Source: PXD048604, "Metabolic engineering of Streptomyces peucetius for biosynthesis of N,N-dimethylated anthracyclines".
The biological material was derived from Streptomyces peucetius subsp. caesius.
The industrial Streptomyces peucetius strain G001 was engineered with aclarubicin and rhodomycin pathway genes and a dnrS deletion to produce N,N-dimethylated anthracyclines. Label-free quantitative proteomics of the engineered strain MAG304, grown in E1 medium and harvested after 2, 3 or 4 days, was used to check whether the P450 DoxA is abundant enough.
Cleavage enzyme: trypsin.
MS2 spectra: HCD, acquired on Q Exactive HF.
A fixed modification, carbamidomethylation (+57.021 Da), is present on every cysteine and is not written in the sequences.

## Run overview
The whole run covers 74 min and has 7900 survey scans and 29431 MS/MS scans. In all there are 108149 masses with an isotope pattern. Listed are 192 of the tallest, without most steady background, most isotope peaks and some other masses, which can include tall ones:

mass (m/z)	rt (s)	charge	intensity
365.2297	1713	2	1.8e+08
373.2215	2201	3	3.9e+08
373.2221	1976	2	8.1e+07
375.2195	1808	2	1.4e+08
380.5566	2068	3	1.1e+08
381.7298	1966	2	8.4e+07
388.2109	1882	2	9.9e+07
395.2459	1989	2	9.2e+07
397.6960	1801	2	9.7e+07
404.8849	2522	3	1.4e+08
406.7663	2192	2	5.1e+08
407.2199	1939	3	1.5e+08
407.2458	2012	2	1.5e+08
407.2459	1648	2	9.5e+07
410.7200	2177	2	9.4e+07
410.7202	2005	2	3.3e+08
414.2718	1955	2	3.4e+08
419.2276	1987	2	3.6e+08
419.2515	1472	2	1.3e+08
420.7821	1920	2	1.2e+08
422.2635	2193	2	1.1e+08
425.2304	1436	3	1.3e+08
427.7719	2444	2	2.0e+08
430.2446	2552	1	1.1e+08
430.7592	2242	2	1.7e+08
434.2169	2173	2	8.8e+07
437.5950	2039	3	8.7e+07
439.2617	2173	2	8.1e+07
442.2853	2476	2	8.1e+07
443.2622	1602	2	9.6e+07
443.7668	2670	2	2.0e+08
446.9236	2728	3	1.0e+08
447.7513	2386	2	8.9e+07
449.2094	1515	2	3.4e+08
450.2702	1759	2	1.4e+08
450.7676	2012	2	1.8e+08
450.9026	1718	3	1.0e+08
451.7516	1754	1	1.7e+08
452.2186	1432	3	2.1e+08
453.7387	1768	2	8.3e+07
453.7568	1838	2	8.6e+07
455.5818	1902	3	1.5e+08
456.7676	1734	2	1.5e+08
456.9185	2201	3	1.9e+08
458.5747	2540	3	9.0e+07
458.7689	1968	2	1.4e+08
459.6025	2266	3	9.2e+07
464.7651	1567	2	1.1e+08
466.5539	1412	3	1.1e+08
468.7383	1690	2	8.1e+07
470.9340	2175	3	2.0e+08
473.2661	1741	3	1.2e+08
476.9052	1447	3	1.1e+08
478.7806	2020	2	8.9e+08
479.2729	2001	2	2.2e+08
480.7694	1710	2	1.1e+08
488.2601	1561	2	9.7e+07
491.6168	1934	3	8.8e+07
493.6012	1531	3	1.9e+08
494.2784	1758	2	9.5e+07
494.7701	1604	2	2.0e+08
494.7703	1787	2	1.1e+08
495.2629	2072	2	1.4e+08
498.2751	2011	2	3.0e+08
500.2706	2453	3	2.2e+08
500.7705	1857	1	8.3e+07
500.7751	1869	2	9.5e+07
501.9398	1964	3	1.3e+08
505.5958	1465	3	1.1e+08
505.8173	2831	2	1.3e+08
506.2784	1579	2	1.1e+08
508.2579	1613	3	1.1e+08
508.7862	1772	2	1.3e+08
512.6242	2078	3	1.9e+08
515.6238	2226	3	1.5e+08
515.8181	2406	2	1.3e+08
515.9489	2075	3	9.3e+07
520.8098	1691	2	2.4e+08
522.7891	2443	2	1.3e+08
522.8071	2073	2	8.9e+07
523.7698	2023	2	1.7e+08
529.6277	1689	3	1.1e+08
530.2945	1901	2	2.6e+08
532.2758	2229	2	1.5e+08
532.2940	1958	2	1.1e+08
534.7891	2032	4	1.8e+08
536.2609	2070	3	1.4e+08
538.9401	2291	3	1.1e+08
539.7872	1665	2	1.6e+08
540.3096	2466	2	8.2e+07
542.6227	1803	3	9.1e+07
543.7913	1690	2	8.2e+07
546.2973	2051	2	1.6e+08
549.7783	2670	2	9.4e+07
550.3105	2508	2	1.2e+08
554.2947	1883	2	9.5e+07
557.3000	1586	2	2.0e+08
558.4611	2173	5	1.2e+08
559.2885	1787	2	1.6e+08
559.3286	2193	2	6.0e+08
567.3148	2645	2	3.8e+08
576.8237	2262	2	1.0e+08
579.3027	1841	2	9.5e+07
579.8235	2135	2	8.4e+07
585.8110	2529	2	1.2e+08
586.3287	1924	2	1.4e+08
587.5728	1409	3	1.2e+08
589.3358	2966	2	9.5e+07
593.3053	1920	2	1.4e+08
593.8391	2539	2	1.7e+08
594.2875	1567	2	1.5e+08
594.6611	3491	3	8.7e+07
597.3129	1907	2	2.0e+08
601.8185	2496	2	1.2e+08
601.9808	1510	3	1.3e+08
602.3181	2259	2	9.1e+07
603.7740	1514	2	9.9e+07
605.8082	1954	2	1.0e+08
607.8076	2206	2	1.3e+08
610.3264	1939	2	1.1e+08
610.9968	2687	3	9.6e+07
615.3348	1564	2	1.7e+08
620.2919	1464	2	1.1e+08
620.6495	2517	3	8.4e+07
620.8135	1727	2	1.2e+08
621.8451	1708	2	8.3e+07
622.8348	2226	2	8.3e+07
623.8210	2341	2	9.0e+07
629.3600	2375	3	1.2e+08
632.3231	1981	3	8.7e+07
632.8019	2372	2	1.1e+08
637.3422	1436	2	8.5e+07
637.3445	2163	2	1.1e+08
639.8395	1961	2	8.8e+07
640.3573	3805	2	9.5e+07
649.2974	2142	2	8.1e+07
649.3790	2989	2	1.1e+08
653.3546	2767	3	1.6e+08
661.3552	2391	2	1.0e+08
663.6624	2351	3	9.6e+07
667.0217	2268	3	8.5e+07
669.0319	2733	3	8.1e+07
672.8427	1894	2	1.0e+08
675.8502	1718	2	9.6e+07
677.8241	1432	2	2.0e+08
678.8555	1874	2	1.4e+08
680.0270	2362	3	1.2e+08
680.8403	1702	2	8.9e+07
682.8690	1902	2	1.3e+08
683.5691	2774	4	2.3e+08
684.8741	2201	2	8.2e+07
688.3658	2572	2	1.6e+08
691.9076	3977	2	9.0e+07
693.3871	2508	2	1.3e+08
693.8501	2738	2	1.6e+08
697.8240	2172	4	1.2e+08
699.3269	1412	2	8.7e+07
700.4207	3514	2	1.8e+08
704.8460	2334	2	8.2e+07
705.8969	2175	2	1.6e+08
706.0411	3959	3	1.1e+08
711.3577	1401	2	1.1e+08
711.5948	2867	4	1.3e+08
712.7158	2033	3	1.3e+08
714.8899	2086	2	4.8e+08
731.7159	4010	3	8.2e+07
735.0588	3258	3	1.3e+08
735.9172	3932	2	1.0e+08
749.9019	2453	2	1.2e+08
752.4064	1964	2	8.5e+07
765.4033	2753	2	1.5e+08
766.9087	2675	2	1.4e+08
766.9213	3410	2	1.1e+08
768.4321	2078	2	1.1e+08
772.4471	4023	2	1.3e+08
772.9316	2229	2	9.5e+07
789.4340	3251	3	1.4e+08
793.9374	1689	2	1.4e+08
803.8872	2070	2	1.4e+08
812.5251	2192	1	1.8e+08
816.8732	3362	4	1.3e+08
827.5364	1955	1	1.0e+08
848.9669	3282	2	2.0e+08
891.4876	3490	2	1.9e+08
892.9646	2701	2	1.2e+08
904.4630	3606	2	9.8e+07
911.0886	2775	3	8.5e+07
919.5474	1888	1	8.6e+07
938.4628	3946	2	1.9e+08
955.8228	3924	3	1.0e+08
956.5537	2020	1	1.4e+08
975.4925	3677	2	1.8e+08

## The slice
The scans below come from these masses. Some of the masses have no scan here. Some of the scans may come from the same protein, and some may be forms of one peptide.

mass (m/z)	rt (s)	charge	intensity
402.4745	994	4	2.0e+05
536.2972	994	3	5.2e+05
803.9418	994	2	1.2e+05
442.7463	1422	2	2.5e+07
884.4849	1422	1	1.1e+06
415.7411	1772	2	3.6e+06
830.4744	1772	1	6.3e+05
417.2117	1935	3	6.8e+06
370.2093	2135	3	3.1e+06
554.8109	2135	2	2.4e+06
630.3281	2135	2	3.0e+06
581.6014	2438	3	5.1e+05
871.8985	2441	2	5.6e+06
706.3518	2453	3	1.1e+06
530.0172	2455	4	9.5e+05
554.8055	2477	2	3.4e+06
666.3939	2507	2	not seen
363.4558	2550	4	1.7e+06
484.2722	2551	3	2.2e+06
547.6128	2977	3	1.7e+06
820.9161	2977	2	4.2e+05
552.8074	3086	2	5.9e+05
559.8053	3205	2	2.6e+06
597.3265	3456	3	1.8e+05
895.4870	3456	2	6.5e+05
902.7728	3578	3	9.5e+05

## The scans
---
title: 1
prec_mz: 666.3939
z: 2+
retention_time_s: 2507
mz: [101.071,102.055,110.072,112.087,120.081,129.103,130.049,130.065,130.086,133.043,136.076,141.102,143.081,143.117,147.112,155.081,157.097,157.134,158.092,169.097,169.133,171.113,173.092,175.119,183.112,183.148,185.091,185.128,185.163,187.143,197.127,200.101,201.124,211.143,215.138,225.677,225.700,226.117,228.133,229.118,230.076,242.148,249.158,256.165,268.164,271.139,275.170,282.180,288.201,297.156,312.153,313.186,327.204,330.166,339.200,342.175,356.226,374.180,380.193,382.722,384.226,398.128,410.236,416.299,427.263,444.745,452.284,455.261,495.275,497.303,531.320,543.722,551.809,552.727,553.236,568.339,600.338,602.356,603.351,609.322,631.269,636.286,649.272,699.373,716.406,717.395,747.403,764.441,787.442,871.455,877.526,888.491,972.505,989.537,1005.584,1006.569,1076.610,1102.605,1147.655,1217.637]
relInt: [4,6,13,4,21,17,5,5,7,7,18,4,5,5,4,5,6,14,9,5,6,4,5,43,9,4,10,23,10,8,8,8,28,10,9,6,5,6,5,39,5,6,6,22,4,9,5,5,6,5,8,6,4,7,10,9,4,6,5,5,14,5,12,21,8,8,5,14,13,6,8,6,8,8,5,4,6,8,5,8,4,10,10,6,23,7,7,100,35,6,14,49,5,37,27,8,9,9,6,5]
Sequences that fit:
#1 LAAAGALPGGPAPLR (prob. 99%)
Marked peaks: y1 at 175.119, y2 at 288.201, y8 at 764.441, y8(2+) at 382.722, y9 at 877.526, y11 at 1005.584, y12 at 1076.610, y13 at 1147.655, b2 at 185.128, b3 at 256.165, b4 at 327.204, b5 at 384.226, b6 at 455.261, b7 at 568.339, y1-NH3 at 158.092, y8-NH3 at 747.403, a2 at 157.134, a5 at 356.226, a6 at 427.263, AAG internal at 200.101, GPA internal at 226.117, GAL internal at 242.148, LPG internal at 268.164, AAAG internal at 271.139, ALP internal at 282.180, AGAL internal at 313.186, GALP internal at 339.200, PGGPA internal at 380.193, imm(R-NH3) at 112.087

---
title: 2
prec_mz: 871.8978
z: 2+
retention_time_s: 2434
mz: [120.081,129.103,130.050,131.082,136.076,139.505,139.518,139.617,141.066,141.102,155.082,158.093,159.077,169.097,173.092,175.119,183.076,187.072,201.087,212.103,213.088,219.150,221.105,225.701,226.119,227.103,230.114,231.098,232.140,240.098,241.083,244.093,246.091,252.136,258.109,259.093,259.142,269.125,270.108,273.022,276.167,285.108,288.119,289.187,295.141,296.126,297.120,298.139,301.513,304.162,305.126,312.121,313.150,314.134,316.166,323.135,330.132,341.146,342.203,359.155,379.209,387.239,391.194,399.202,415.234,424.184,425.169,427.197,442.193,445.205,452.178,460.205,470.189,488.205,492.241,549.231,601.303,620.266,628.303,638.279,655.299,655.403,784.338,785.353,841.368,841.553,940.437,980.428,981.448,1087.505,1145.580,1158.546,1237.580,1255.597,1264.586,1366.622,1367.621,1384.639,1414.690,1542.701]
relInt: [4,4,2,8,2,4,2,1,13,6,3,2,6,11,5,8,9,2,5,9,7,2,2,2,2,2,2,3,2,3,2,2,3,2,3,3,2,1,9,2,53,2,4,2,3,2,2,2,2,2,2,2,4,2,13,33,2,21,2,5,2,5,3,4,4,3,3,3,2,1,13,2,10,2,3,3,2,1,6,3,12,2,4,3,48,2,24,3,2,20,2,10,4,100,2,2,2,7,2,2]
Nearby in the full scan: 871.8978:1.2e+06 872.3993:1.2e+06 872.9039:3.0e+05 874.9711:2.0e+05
Sequences that fit:
#1 EAGTEPAFVGEYTDTR (prob. 99%)
Marked peaks: y1 at 175.119, y2 at 276.167, y3 at 391.194, y4 at 492.241, y5 at 655.299, y7 at 841.368, y8 at 940.437, y9 at 1087.505, y10 at 1158.546, y11 at 1255.597, y11(2+) at 628.303, y12 at 1384.639, y14 at 1542.701, b2 at 201.087, b3 at 258.109, b4 at 359.155, y1-NH3 at 158.093, y2-NH3 at 259.142, y11-H2O at 1237.580, y12-H2O at 1366.622, y12-NH3 at 1367.621, b2-H2O at 183.076, b3-H2O at 240.098, b4-H2O at 341.146, b5-H2O at 470.189, b7-H2O at 638.279, b8-H2O at 785.353, a2 at 173.092, a3 at 230.114, GT-CO internal at 131.082, GT-H2O internal at 141.066, PA-CO internal at 141.102, GT internal at 159.077, PA internal at 169.097, GE internal at 187.072, TE-H2O internal at 213.088, EP internal at 227.103, TE internal at 231.098, GTE-H2O internal at 270.108, GTE internal at 288.119, EPA internal at 298.139, PAF internal at 316.166, PAFV internal at 415.234, EPAF internal at 445.205, PAFVGE internal at 601.303, imm(F) at 120.081, imm(Y) at 136.076

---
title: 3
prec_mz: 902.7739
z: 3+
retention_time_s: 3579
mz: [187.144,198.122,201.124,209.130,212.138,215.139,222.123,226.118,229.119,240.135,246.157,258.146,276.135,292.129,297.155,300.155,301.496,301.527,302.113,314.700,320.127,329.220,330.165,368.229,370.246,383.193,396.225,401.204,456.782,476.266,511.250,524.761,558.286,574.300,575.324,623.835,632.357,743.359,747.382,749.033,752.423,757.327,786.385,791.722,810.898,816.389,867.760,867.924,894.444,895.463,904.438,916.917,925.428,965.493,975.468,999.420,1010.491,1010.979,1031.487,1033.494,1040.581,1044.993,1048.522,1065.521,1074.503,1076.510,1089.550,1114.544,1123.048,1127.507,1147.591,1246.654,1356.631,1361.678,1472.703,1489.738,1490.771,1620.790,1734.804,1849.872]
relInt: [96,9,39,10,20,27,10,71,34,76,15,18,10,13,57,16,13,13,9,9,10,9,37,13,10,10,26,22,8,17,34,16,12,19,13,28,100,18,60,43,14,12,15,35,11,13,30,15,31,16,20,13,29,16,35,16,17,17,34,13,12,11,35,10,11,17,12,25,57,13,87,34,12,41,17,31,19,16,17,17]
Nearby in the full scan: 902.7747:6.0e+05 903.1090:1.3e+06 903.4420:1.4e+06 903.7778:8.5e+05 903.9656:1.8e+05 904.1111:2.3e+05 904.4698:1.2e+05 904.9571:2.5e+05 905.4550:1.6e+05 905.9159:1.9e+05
Sequences that fit: no confident match

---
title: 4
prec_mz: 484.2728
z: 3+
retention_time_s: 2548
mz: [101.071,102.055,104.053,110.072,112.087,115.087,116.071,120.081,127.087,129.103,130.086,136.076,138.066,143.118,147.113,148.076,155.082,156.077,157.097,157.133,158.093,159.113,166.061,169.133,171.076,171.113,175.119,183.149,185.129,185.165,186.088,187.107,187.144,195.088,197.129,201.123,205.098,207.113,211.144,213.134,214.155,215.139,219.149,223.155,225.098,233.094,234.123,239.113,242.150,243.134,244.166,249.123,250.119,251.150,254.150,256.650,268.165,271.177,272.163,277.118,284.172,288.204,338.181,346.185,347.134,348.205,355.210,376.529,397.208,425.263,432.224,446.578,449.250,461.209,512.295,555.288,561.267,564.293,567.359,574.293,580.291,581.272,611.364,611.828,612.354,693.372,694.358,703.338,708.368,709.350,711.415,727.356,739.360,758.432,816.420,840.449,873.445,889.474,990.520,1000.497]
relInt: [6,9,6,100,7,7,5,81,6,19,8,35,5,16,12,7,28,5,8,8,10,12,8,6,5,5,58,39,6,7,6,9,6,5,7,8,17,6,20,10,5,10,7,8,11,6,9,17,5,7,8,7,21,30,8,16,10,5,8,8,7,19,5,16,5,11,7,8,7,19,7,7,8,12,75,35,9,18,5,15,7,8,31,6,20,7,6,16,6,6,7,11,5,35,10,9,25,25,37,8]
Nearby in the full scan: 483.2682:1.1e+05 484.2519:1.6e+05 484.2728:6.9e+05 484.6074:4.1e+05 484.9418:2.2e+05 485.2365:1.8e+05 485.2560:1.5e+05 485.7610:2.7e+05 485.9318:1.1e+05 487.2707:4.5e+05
Sequences that fit:
#1 LPLHTMFVSHLR (prob. 99%)
From: Alanine racemase (OGH68_18520, A0ABY6IC14)
Marked peaks: y1 at 175.119, y2 at 288.204, y3 at 425.263, y3(2+) at 213.134, y4 at 512.295, y4(2+) at 256.650, y5 at 611.364, y6 at 758.432, y7 at 889.474, y8 at 990.520, y9(2+) at 564.293, y9(3+) at 376.529, y11(3+) at 446.578, b2 at 211.144, b6 at 693.372, b7 at 840.449, y1-NH3 at 158.093, y2-NH3 at 271.177, y9-H2O(2+) at 555.288, y10-H2O(2+) at 611.828, a2 at 183.149, VS-CO internal at 159.113, VS internal at 187.107, LH-CO internal at 223.155, SH internal at 225.098, TM internal at 233.094, HT internal at 239.113, LH internal at 251.150, SHL internal at 338.181, PLH internal at 348.205, PLHT internal at 449.250, PLHTM internal at 580.291, PLHTMF internal at 727.356, imm(M) at 104.053, imm(H) at 110.072, imm(R-NH3) at 112.087, imm(F) at 120.081

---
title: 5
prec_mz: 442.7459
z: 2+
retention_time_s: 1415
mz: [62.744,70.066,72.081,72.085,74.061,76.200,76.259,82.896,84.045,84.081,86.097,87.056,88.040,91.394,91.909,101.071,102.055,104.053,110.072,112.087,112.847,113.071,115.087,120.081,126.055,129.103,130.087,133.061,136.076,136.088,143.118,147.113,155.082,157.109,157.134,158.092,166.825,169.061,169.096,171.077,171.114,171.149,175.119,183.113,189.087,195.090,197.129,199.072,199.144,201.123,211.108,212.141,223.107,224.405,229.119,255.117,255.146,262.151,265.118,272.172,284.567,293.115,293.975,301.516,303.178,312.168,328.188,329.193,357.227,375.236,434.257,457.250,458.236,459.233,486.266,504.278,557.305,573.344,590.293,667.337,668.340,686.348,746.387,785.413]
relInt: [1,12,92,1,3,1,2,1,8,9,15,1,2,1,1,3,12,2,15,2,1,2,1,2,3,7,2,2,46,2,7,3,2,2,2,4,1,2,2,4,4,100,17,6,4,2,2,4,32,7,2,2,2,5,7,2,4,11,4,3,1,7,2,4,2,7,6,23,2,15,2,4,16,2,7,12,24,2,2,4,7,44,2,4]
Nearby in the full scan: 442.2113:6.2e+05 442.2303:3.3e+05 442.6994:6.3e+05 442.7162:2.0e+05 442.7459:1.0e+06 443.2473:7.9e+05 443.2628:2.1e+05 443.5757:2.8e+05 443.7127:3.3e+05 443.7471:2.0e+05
Sequences that fit:
#1 VVEVEGPR (prob. 99%)
Marked peaks: y1 at 175.119, y2 at 272.172, y3 at 329.193, y4 at 458.236, y5 at 557.305, y6 at 686.348, y7 at 785.413, b2 at 199.144, b3 at 328.188, y1-H2O at 157.109, y1-NH3 at 158.092, y2-NH3 at 255.146, y3-NH3 at 312.168, y6-H2O at 668.340, a2 at 171.149, GP internal at 155.082, VE-CO internal at 201.123, VE-H2O internal at 211.108, VE internal at 229.119, imm(P) at 70.066, imm(V) at 72.081, imm(E-H2O) at 84.045, imm(E) at 102.055, imm(R-NH3) at 112.087

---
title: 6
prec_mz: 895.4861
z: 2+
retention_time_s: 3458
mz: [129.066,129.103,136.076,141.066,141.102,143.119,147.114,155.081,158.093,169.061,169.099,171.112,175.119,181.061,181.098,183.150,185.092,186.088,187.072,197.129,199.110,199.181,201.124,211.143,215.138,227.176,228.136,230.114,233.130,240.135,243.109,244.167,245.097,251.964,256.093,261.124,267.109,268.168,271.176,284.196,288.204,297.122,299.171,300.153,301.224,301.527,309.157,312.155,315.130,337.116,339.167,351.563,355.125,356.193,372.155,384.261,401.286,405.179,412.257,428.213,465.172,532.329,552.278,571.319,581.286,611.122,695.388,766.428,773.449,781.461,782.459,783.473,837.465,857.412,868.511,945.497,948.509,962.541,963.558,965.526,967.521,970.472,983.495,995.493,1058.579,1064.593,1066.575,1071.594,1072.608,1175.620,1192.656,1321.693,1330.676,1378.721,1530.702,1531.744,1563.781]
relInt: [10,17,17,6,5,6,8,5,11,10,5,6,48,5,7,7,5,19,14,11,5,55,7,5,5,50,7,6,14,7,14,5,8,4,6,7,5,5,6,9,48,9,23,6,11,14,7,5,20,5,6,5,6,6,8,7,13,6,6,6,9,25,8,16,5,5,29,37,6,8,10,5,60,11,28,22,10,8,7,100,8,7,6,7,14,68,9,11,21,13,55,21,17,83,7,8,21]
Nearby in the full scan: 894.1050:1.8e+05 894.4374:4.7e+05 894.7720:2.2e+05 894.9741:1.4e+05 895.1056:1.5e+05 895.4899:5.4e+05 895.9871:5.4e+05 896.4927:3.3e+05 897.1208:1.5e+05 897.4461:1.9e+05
Sequences that fit:
#1 LLGQGEQVQAAYMLIR (prob. 99%)
Marked peaks: y1 at 175.119, y2 at 288.204, y3 at 401.286, y4 at 532.329, y5 at 695.388, y6 at 766.428, y7 at 837.465, y8 at 965.526, y9 at 1064.593, y10 at 1192.656, y11 at 1321.693, y12 at 1378.721, y14 at 1563.781, b2 at 227.176, b3 at 284.196, b4 at 412.257, y1-NH3 at 158.093, y2-NH3 at 271.176, y3-NH3 at 384.261, y10-NH3 at 1175.620, a2 at 199.181, LG-CO internal at 143.119, GE-H2O internal at 169.061, LG internal at 171.112, GQ internal at 186.088, GE internal at 187.072, QV internal at 228.136, GQG internal at 243.109, QGE-H2O internal at 297.122, LGQ internal at 299.171, QGE internal at 315.130, QVQ internal at 356.193, GQGE internal at 372.155, imm(Y) at 136.076

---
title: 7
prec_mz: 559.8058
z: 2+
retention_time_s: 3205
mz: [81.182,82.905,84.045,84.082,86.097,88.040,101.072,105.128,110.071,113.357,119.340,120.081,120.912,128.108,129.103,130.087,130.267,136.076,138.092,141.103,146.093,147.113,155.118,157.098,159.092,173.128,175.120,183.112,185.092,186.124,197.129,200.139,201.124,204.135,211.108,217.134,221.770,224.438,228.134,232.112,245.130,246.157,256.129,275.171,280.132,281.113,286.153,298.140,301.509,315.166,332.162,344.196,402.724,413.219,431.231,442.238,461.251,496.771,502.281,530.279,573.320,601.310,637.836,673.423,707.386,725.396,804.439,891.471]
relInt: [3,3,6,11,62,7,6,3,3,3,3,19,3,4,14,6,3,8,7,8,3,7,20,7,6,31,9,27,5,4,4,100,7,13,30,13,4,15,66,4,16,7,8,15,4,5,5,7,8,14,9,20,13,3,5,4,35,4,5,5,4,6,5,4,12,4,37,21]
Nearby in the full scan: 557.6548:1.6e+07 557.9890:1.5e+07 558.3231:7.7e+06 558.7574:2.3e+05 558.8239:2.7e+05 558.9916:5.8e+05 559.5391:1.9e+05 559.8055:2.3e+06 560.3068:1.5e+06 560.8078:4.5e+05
Sequences that fit:
#1 NLSPFVWAGK (prob. 99%)
From: Alanine racemase (OGH68_18520, A0ABY6IC14)
Marked peaks: y1 at 147.113, y2 at 204.135, y3 at 275.171, y4 at 461.251, y6 at 707.386, y7 at 804.439, y7(2+) at 402.724, y8 at 891.471, b2 at 228.134, b3 at 315.166, y1-H2O at 129.103, y1-NH3 at 130.087, y2-H2O at 186.124, b2-NH3 at 211.108, b3-NH3 at 298.140, a2 at 200.139, SP-CO internal at 157.098, LS-CO internal at 173.128, LS-H2O internal at 183.112, SP internal at 185.092, LS internal at 201.124, PF-CO internal at 217.134, PF internal at 245.130, VW internal at 286.153, SPF internal at 332.162, PFV internal at 344.196, SPFV internal at 431.231, PFVW internal at 530.279, PFVWA internal at 601.310, imm(K-NH3) at 84.082, imm(L/I) at 86.097, imm(F) at 120.081, imm(W) at 159.092

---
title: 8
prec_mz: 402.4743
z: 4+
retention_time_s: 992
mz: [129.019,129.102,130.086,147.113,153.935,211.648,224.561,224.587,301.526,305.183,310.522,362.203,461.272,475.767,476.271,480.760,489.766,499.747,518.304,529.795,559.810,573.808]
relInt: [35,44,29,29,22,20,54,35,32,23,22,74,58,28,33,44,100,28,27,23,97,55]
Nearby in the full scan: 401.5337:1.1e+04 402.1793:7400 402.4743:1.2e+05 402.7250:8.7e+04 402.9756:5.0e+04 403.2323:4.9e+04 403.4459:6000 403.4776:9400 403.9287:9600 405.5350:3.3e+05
Sequences that fit:
#1 RISRPHGSSPAVGSAK (prob. 90%)
Marked peaks: y1 at 147.113, y3 at 305.183, y4 at 362.203, y5 at 461.272, b9(2+) at 489.766, b11(2+) at 573.808, y1-H2O at 129.102, y1-NH3 at 130.086, b9-H2O(2+) at 480.760

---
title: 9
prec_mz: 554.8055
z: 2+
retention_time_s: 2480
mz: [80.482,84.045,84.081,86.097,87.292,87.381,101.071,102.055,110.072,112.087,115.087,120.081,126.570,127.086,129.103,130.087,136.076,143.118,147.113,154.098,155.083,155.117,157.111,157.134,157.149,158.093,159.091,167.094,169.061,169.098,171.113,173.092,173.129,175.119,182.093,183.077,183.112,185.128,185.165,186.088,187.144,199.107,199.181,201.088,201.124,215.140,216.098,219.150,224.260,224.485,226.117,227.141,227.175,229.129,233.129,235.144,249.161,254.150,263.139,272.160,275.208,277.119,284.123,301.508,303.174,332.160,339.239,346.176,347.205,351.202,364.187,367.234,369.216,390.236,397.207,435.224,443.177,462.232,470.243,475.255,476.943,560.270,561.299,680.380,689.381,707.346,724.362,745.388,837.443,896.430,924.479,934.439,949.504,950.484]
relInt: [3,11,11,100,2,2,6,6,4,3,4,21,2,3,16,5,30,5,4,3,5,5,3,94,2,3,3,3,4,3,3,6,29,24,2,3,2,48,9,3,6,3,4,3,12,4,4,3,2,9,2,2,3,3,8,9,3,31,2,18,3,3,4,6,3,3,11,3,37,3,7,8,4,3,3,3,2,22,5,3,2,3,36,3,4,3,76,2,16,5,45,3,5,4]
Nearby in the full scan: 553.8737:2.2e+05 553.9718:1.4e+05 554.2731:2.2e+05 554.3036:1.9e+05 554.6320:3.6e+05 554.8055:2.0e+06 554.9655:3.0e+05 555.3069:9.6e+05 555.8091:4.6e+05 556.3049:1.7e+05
Sequences that fit:
#1 ALSLYVDTAR (prob. 99%)
From: Alanine racemase (OGH68_18520, A0ABY6IC14)
Marked peaks: y1 at 175.119, y3 at 347.205, y4 at 462.232, y5 at 561.299, y6 at 724.362, y7 at 837.443, y8 at 924.479, b2 at 185.128, b3 at 272.160, y1-NH3 at 158.093, y2-NH3 at 229.129, b3-H2O at 254.150, b4-H2O at 367.234, a2 at 157.134, TA-H2O internal at 155.083, TA internal at 173.092, LS-CO internal at 173.129, LS-H2O internal at 183.112, LS internal at 201.124, YV-CO internal at 235.144, YV internal at 263.139, SLY-H2O internal at 346.176, SLY internal at 364.187, imm(L/I) at 86.097, imm(R-NH3) at 112.087, imm(Y) at 136.076

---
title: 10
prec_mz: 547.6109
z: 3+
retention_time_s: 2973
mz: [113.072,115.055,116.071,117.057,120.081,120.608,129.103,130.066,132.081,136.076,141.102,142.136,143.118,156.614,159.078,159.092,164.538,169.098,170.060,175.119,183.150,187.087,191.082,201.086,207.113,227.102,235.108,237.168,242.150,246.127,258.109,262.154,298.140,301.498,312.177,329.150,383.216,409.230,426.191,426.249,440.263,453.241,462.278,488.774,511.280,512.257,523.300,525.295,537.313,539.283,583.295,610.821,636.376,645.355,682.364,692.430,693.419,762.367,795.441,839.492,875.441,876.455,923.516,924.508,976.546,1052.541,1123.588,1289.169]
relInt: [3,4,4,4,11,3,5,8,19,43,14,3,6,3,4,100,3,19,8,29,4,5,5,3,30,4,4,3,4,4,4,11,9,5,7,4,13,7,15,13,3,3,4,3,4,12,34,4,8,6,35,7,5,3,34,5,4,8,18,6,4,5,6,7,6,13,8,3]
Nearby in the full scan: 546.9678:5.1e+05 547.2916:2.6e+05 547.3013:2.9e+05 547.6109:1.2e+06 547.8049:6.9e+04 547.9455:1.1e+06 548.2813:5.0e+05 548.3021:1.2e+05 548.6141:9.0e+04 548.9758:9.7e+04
Sequences that fit:
#1 AYWPAEQIVAEAHR (prob. 99%)
Marked peaks: y1 at 175.119, y2 at 312.177, y3 at 383.216, y4 at 512.257, y5 at 583.295, y6 at 682.364, y7 at 795.441, y8 at 923.516, y9 at 1052.541, y10 at 1123.588, y11(2+) at 610.821, b2 at 235.108, a2 at 207.113, PA-CO internal at 141.102, PA internal at 169.098, AE internal at 201.086, QI internal at 242.150, EQ internal at 258.109, PAE internal at 298.140, PAEQI internal at 539.283, imm(Y) at 136.076, imm(W) at 159.092

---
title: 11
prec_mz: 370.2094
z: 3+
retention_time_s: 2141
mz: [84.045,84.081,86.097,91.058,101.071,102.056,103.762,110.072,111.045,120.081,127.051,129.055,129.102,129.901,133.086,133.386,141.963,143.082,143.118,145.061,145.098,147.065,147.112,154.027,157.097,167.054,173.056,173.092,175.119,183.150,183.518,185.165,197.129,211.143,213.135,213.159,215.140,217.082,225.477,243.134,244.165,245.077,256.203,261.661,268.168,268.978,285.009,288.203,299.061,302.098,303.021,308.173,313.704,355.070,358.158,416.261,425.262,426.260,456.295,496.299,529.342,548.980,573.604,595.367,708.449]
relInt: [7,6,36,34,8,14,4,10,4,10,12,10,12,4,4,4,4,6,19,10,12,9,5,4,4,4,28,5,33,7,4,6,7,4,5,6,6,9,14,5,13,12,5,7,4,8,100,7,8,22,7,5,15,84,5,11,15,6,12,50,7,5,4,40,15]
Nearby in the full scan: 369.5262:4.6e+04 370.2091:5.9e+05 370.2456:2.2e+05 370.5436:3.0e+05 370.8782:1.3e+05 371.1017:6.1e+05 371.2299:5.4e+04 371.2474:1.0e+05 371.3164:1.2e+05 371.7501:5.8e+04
Sequences that fit:
#1 VGDELVAHLR (prob. 99%)
From: Alanine racemase (OGH68_18520, A0ABY6IC14)
Marked peaks: y1 at 175.119, y2 at 288.203, y3 at 425.262, y3(2+) at 213.135, y4 at 496.299, y5 at 595.367, y6 at 708.449, b2 at 157.097, a2 at 129.102, GDE internal at 302.098, VAH internal at 308.173, DEL internal at 358.158, imm(E-H2O) at 84.045, imm(L/I) at 86.097, imm(E) at 102.056, imm(H) at 110.072

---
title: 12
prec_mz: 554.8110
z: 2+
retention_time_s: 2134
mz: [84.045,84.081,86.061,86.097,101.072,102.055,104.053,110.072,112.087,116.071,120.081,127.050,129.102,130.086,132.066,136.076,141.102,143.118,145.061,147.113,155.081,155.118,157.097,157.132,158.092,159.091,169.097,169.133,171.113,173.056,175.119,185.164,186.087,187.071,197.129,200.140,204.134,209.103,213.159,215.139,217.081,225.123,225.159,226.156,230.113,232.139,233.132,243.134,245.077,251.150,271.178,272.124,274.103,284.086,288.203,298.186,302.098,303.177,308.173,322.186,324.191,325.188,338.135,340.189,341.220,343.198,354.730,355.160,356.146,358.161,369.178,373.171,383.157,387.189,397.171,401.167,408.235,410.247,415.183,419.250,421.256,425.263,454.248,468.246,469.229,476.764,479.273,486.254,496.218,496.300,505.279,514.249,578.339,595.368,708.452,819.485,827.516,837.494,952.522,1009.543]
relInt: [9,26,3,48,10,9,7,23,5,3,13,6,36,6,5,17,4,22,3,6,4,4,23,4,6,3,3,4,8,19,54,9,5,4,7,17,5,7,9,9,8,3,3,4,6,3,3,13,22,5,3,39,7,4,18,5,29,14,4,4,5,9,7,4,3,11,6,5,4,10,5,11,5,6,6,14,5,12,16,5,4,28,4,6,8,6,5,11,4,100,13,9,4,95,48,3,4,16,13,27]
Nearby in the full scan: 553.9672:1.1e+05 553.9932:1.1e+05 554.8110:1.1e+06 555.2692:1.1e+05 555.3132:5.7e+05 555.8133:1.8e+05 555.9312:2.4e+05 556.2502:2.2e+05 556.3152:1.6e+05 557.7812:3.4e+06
The same neutral mass as scan 11, at another charge and at about the same time. Shared peaks include that scan's b2, y1, y2, y3, y4, y5 and y6.
Sequences that fit:
#1 VGDELVAHLR (prob. 99%)
From: Alanine racemase (OGH68_18520, A0ABY6IC14)
Marked peaks: y1 at 175.119, y2 at 288.203, y3 at 425.263, y4 at 496.300, y5 at 595.368, y5(2+) at 298.186, y6 at 708.452, y6(2+) at 354.730, y7 at 837.494, y7(2+) at 419.250, y8 at 952.522, y8(2+) at 476.764, y9 at 1009.543, y9(2+) at 505.279, b2 at 157.097, b3 at 272.124, b4 at 401.167, b5 at 514.249, y1-NH3 at 158.092, y2-NH3 at 271.178, y3-NH3 at 408.235, y4-NH3 at 479.273, y5-NH3 at 578.339, y7-H2O at 819.485, y7-H2O(2+) at 410.247, y8-NH3(2+) at 468.246, b4-H2O at 383.157, a2 at 129.102, a4 at 373.171, a5 at 486.254, VA-CO internal at 143.118, GD-CO internal at 145.061, VA internal at 171.113, GD internal at 173.056, LV-CO internal at 185.164, AH internal at 209.103, LV internal at 213.159, EL-CO internal at 215.139, DE-CO internal at 217.081, EL-H2O internal at 225.123, EL internal at 243.134, DE internal at 245.077, HL internal at 251.150, GDE-H2O internal at 284.086, GDE internal at 302.098, VAH internal at 308.173, AHL internal at 322.186, DEL internal at 358.161, GDEL internal at 415.183, LVAH internal at 421.256, imm(E-H2O) at 84.045, imm(L/I) at 86.097, imm(E) at 102.055, imm(H) at 110.072, imm(R-NH3) at 112.087

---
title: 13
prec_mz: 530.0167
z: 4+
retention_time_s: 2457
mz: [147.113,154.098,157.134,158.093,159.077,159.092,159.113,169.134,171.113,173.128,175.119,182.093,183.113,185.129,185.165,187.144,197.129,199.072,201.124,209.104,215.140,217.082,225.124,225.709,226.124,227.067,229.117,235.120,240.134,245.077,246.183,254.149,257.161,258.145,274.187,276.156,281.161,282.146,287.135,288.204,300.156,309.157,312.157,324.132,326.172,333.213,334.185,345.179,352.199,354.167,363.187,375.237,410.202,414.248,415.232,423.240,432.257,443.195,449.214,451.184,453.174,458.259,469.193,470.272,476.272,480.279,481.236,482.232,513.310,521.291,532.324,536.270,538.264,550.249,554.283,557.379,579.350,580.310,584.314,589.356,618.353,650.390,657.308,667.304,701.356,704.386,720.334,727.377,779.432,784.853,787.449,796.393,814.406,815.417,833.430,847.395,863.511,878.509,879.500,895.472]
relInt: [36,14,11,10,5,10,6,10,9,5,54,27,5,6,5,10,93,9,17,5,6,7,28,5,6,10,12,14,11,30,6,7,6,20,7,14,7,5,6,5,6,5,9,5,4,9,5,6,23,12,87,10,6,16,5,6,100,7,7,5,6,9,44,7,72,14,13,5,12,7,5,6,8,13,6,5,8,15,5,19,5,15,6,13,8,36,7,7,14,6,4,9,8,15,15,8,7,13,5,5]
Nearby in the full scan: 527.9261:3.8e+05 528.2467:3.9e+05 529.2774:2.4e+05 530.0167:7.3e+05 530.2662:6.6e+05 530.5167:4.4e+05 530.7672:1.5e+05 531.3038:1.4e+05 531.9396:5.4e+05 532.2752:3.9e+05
Sequences that fit:
#1 TLHADEPTPHVDWSVGTVR (prob. 99%)
Marked peaks: y1 at 175.119, y2 at 274.187, y3 at 375.237, y4 at 432.257, y6 at 618.353, b2 at 215.140, b3 at 352.199, b4 at 423.240, b5 at 538.264, b6 at 667.304, b12(2+) at 657.308, y1-NH3 at 158.093, y2-NH3 at 257.161, y4-H2O at 414.248, y4-NH3 at 415.232, y5-H2O at 513.310, b2-H2O at 197.129, b3-H2O at 334.185, b8-H2O at 847.395, b14-H2O(2+) at 784.853, a2 at 187.144, VGT-H2O internal at 240.134, VGT internal at 258.145, HAD internal at 324.132, SVGT internal at 345.179, PHVD internal at 449.214, HADE internal at 453.174, imm(W) at 159.092

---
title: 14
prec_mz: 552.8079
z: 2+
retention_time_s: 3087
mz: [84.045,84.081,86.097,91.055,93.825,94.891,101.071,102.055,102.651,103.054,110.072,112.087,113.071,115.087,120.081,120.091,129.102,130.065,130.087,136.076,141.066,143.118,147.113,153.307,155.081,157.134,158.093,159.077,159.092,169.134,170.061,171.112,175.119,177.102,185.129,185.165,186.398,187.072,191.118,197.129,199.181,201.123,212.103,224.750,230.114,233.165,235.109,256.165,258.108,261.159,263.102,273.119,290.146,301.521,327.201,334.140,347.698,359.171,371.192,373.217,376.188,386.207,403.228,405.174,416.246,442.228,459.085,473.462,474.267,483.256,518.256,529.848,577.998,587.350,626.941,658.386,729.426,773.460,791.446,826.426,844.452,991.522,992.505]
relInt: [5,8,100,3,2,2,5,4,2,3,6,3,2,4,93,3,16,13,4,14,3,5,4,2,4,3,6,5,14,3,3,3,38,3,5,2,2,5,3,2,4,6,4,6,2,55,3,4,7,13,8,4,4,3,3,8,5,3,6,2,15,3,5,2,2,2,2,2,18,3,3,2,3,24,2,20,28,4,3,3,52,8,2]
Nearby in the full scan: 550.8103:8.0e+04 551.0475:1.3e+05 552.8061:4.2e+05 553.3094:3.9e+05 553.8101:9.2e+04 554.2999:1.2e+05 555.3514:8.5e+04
Sequences that fit:
#1 LFDAALALDR (prob. 99%)
Marked peaks: y1 at 175.119, y2 at 290.146, y3 at 403.228, y4 at 474.267, y5 at 587.350, y6 at 658.386, y7 at 729.426, y8 at 844.452, y9 at 991.522, b2 at 261.159, b3 at 376.188, b5 at 518.256, y1-NH3 at 158.093, y2-NH3 at 273.119, y3-NH3 at 386.207, a2 at 233.165, AL-CO internal at 157.134, DA-CO internal at 159.077, AL internal at 185.129, DA internal at 187.072, FD-CO internal at 235.109, AAL internal at 256.165, DAA internal at 258.108, FD internal at 263.102, AALA internal at 327.201, FDA internal at 334.140, DAAL internal at 371.192, FDAA internal at 405.174, imm(L/I) at 86.097, imm(R-NH3) at 112.087, imm(F) at 120.081

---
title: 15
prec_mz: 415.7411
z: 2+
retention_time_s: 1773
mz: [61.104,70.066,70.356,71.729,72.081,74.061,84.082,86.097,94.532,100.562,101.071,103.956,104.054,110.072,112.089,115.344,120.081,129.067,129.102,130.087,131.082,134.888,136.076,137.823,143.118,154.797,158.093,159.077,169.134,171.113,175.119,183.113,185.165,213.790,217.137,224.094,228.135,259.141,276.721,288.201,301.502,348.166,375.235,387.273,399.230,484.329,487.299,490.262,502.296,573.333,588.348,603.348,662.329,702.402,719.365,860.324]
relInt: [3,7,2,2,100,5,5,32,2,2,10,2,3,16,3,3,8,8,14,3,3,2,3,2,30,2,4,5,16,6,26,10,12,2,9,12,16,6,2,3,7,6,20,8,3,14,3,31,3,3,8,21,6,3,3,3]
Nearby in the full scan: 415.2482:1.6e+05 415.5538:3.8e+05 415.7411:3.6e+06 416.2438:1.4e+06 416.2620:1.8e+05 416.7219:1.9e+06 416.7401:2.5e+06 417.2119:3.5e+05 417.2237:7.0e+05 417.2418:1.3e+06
Sequences that fit:
#1 GAVLDVTR (prob. 95%)
From: Alanine racemase (OGH68_18520, A0ABY6IC14)
Marked peaks: y1 at 175.119, y3 at 375.235, y4 at 490.262, y5 at 603.348, b2 at 129.067, b3 at 228.135, y1-NH3 at 158.093, y2-NH3 at 259.141, a2 at 101.071, AV-CO internal at 143.118, AV internal at 171.113, imm(V) at 72.081, imm(T) at 74.061, imm(L/I) at 86.097

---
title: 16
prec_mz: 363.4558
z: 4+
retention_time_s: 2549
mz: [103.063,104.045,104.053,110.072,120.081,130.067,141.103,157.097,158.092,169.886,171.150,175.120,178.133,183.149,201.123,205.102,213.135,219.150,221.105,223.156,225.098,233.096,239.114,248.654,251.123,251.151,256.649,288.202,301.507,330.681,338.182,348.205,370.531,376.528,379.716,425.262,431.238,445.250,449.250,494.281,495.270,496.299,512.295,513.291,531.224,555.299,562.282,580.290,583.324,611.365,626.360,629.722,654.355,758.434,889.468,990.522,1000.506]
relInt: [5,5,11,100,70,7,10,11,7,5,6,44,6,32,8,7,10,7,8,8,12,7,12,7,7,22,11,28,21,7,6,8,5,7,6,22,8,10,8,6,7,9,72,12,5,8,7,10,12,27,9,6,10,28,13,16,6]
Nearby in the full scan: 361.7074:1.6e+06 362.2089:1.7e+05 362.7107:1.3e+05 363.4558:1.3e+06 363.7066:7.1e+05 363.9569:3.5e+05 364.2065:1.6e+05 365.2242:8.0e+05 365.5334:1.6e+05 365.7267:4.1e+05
The same neutral mass as scan 4, at another charge and at about the same time. Recurring here: scan 4's y3(2+), y4, y4(2+), y5, y6, y7, y8 and y9(3+).
Sequences that fit:
#1 LPLHTMFVSHLR (prob. 99%)
From: Alanine racemase (OGH68_18520, A0ABY6IC14)
Marked peaks: y1 at 175.120, y2 at 288.202, y3 at 425.262, y3(2+) at 213.135, y4 at 512.295, y4(2+) at 256.649, y5 at 611.365, y6 at 758.434, y6(2+) at 379.716, y7 at 889.468, y8 at 990.522, y9(3+) at 376.528, y1-NH3 at 158.092, y4-H2O at 494.281, y4-NH3 at 495.270, b6-H2O(2+) at 338.182, a2 at 183.149, TM-CO internal at 205.102, HT-H2O internal at 221.105, LH-CO internal at 223.156, SH internal at 225.098, TM internal at 233.096, HT internal at 239.114, LH internal at 251.151, PLH internal at 348.205, PLHT internal at 449.250, PLHTM internal at 580.290, imm(M) at 104.053, imm(H) at 110.072, imm(F) at 120.081

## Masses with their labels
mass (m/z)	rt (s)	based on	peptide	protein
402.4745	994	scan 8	RISRPHGSSPAVGSAK	-
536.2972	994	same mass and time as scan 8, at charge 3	RISRPHGSSPAVGSAK	-
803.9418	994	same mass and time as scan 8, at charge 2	RISRPHGSSPAVGSAK	-
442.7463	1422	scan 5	VVEVEGPR	-
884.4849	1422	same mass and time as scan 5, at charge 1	VVEVEGPR	-
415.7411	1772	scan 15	GAVLDVTR	Alanine racemase (A0ABY6IC14)
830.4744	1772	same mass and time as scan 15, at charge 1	GAVLDVTR	Alanine racemase (A0ABY6IC14)
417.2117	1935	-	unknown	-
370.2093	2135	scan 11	VGDELVAHLR	Alanine racemase (A0ABY6IC14)
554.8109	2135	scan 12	VGDELVAHLR	Alanine racemase (A0ABY6IC14)
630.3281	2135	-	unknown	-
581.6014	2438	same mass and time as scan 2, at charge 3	EAGTEPAFVGEYTDTR	-
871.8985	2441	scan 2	EAGTEPAFVGEYTDTR	-
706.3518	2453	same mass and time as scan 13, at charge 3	TLHADEPTPHVDWSVGTVR	-
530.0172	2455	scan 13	TLHADEPTPHVDWSVGTVR	-
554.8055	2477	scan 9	ALSLYVDTAR	Alanine racemase (A0ABY6IC14)
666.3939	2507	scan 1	LAAAGALPGGPAPLR	-
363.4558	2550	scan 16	LPLHTMFVSHLR	Alanine racemase (A0ABY6IC14)
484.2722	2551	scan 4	LPLHTMFVSHLR	Alanine racemase (A0ABY6IC14)
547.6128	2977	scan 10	AYWPAEQIVAEAHR	-
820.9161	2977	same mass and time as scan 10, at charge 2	AYWPAEQIVAEAHR	-
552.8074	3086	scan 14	LFDAALALDR	-
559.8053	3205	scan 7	NLSPFVWAGK	Alanine racemase (A0ABY6IC14)
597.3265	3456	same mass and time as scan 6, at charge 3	LLGQGEQVQAAYMLIR	-
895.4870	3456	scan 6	LLGQGEQVQAAYMLIR	-
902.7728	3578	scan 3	unknown	-

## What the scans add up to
- Scans 4, 7, 9, 11, 12, 15 and 16: 5 peptides of Alanine racemase (OGH68_18520, A0ABY6IC14). These scans cover residues 2-11, 173-184, 220-227, 287-296 and 322-331 of its 343 residues.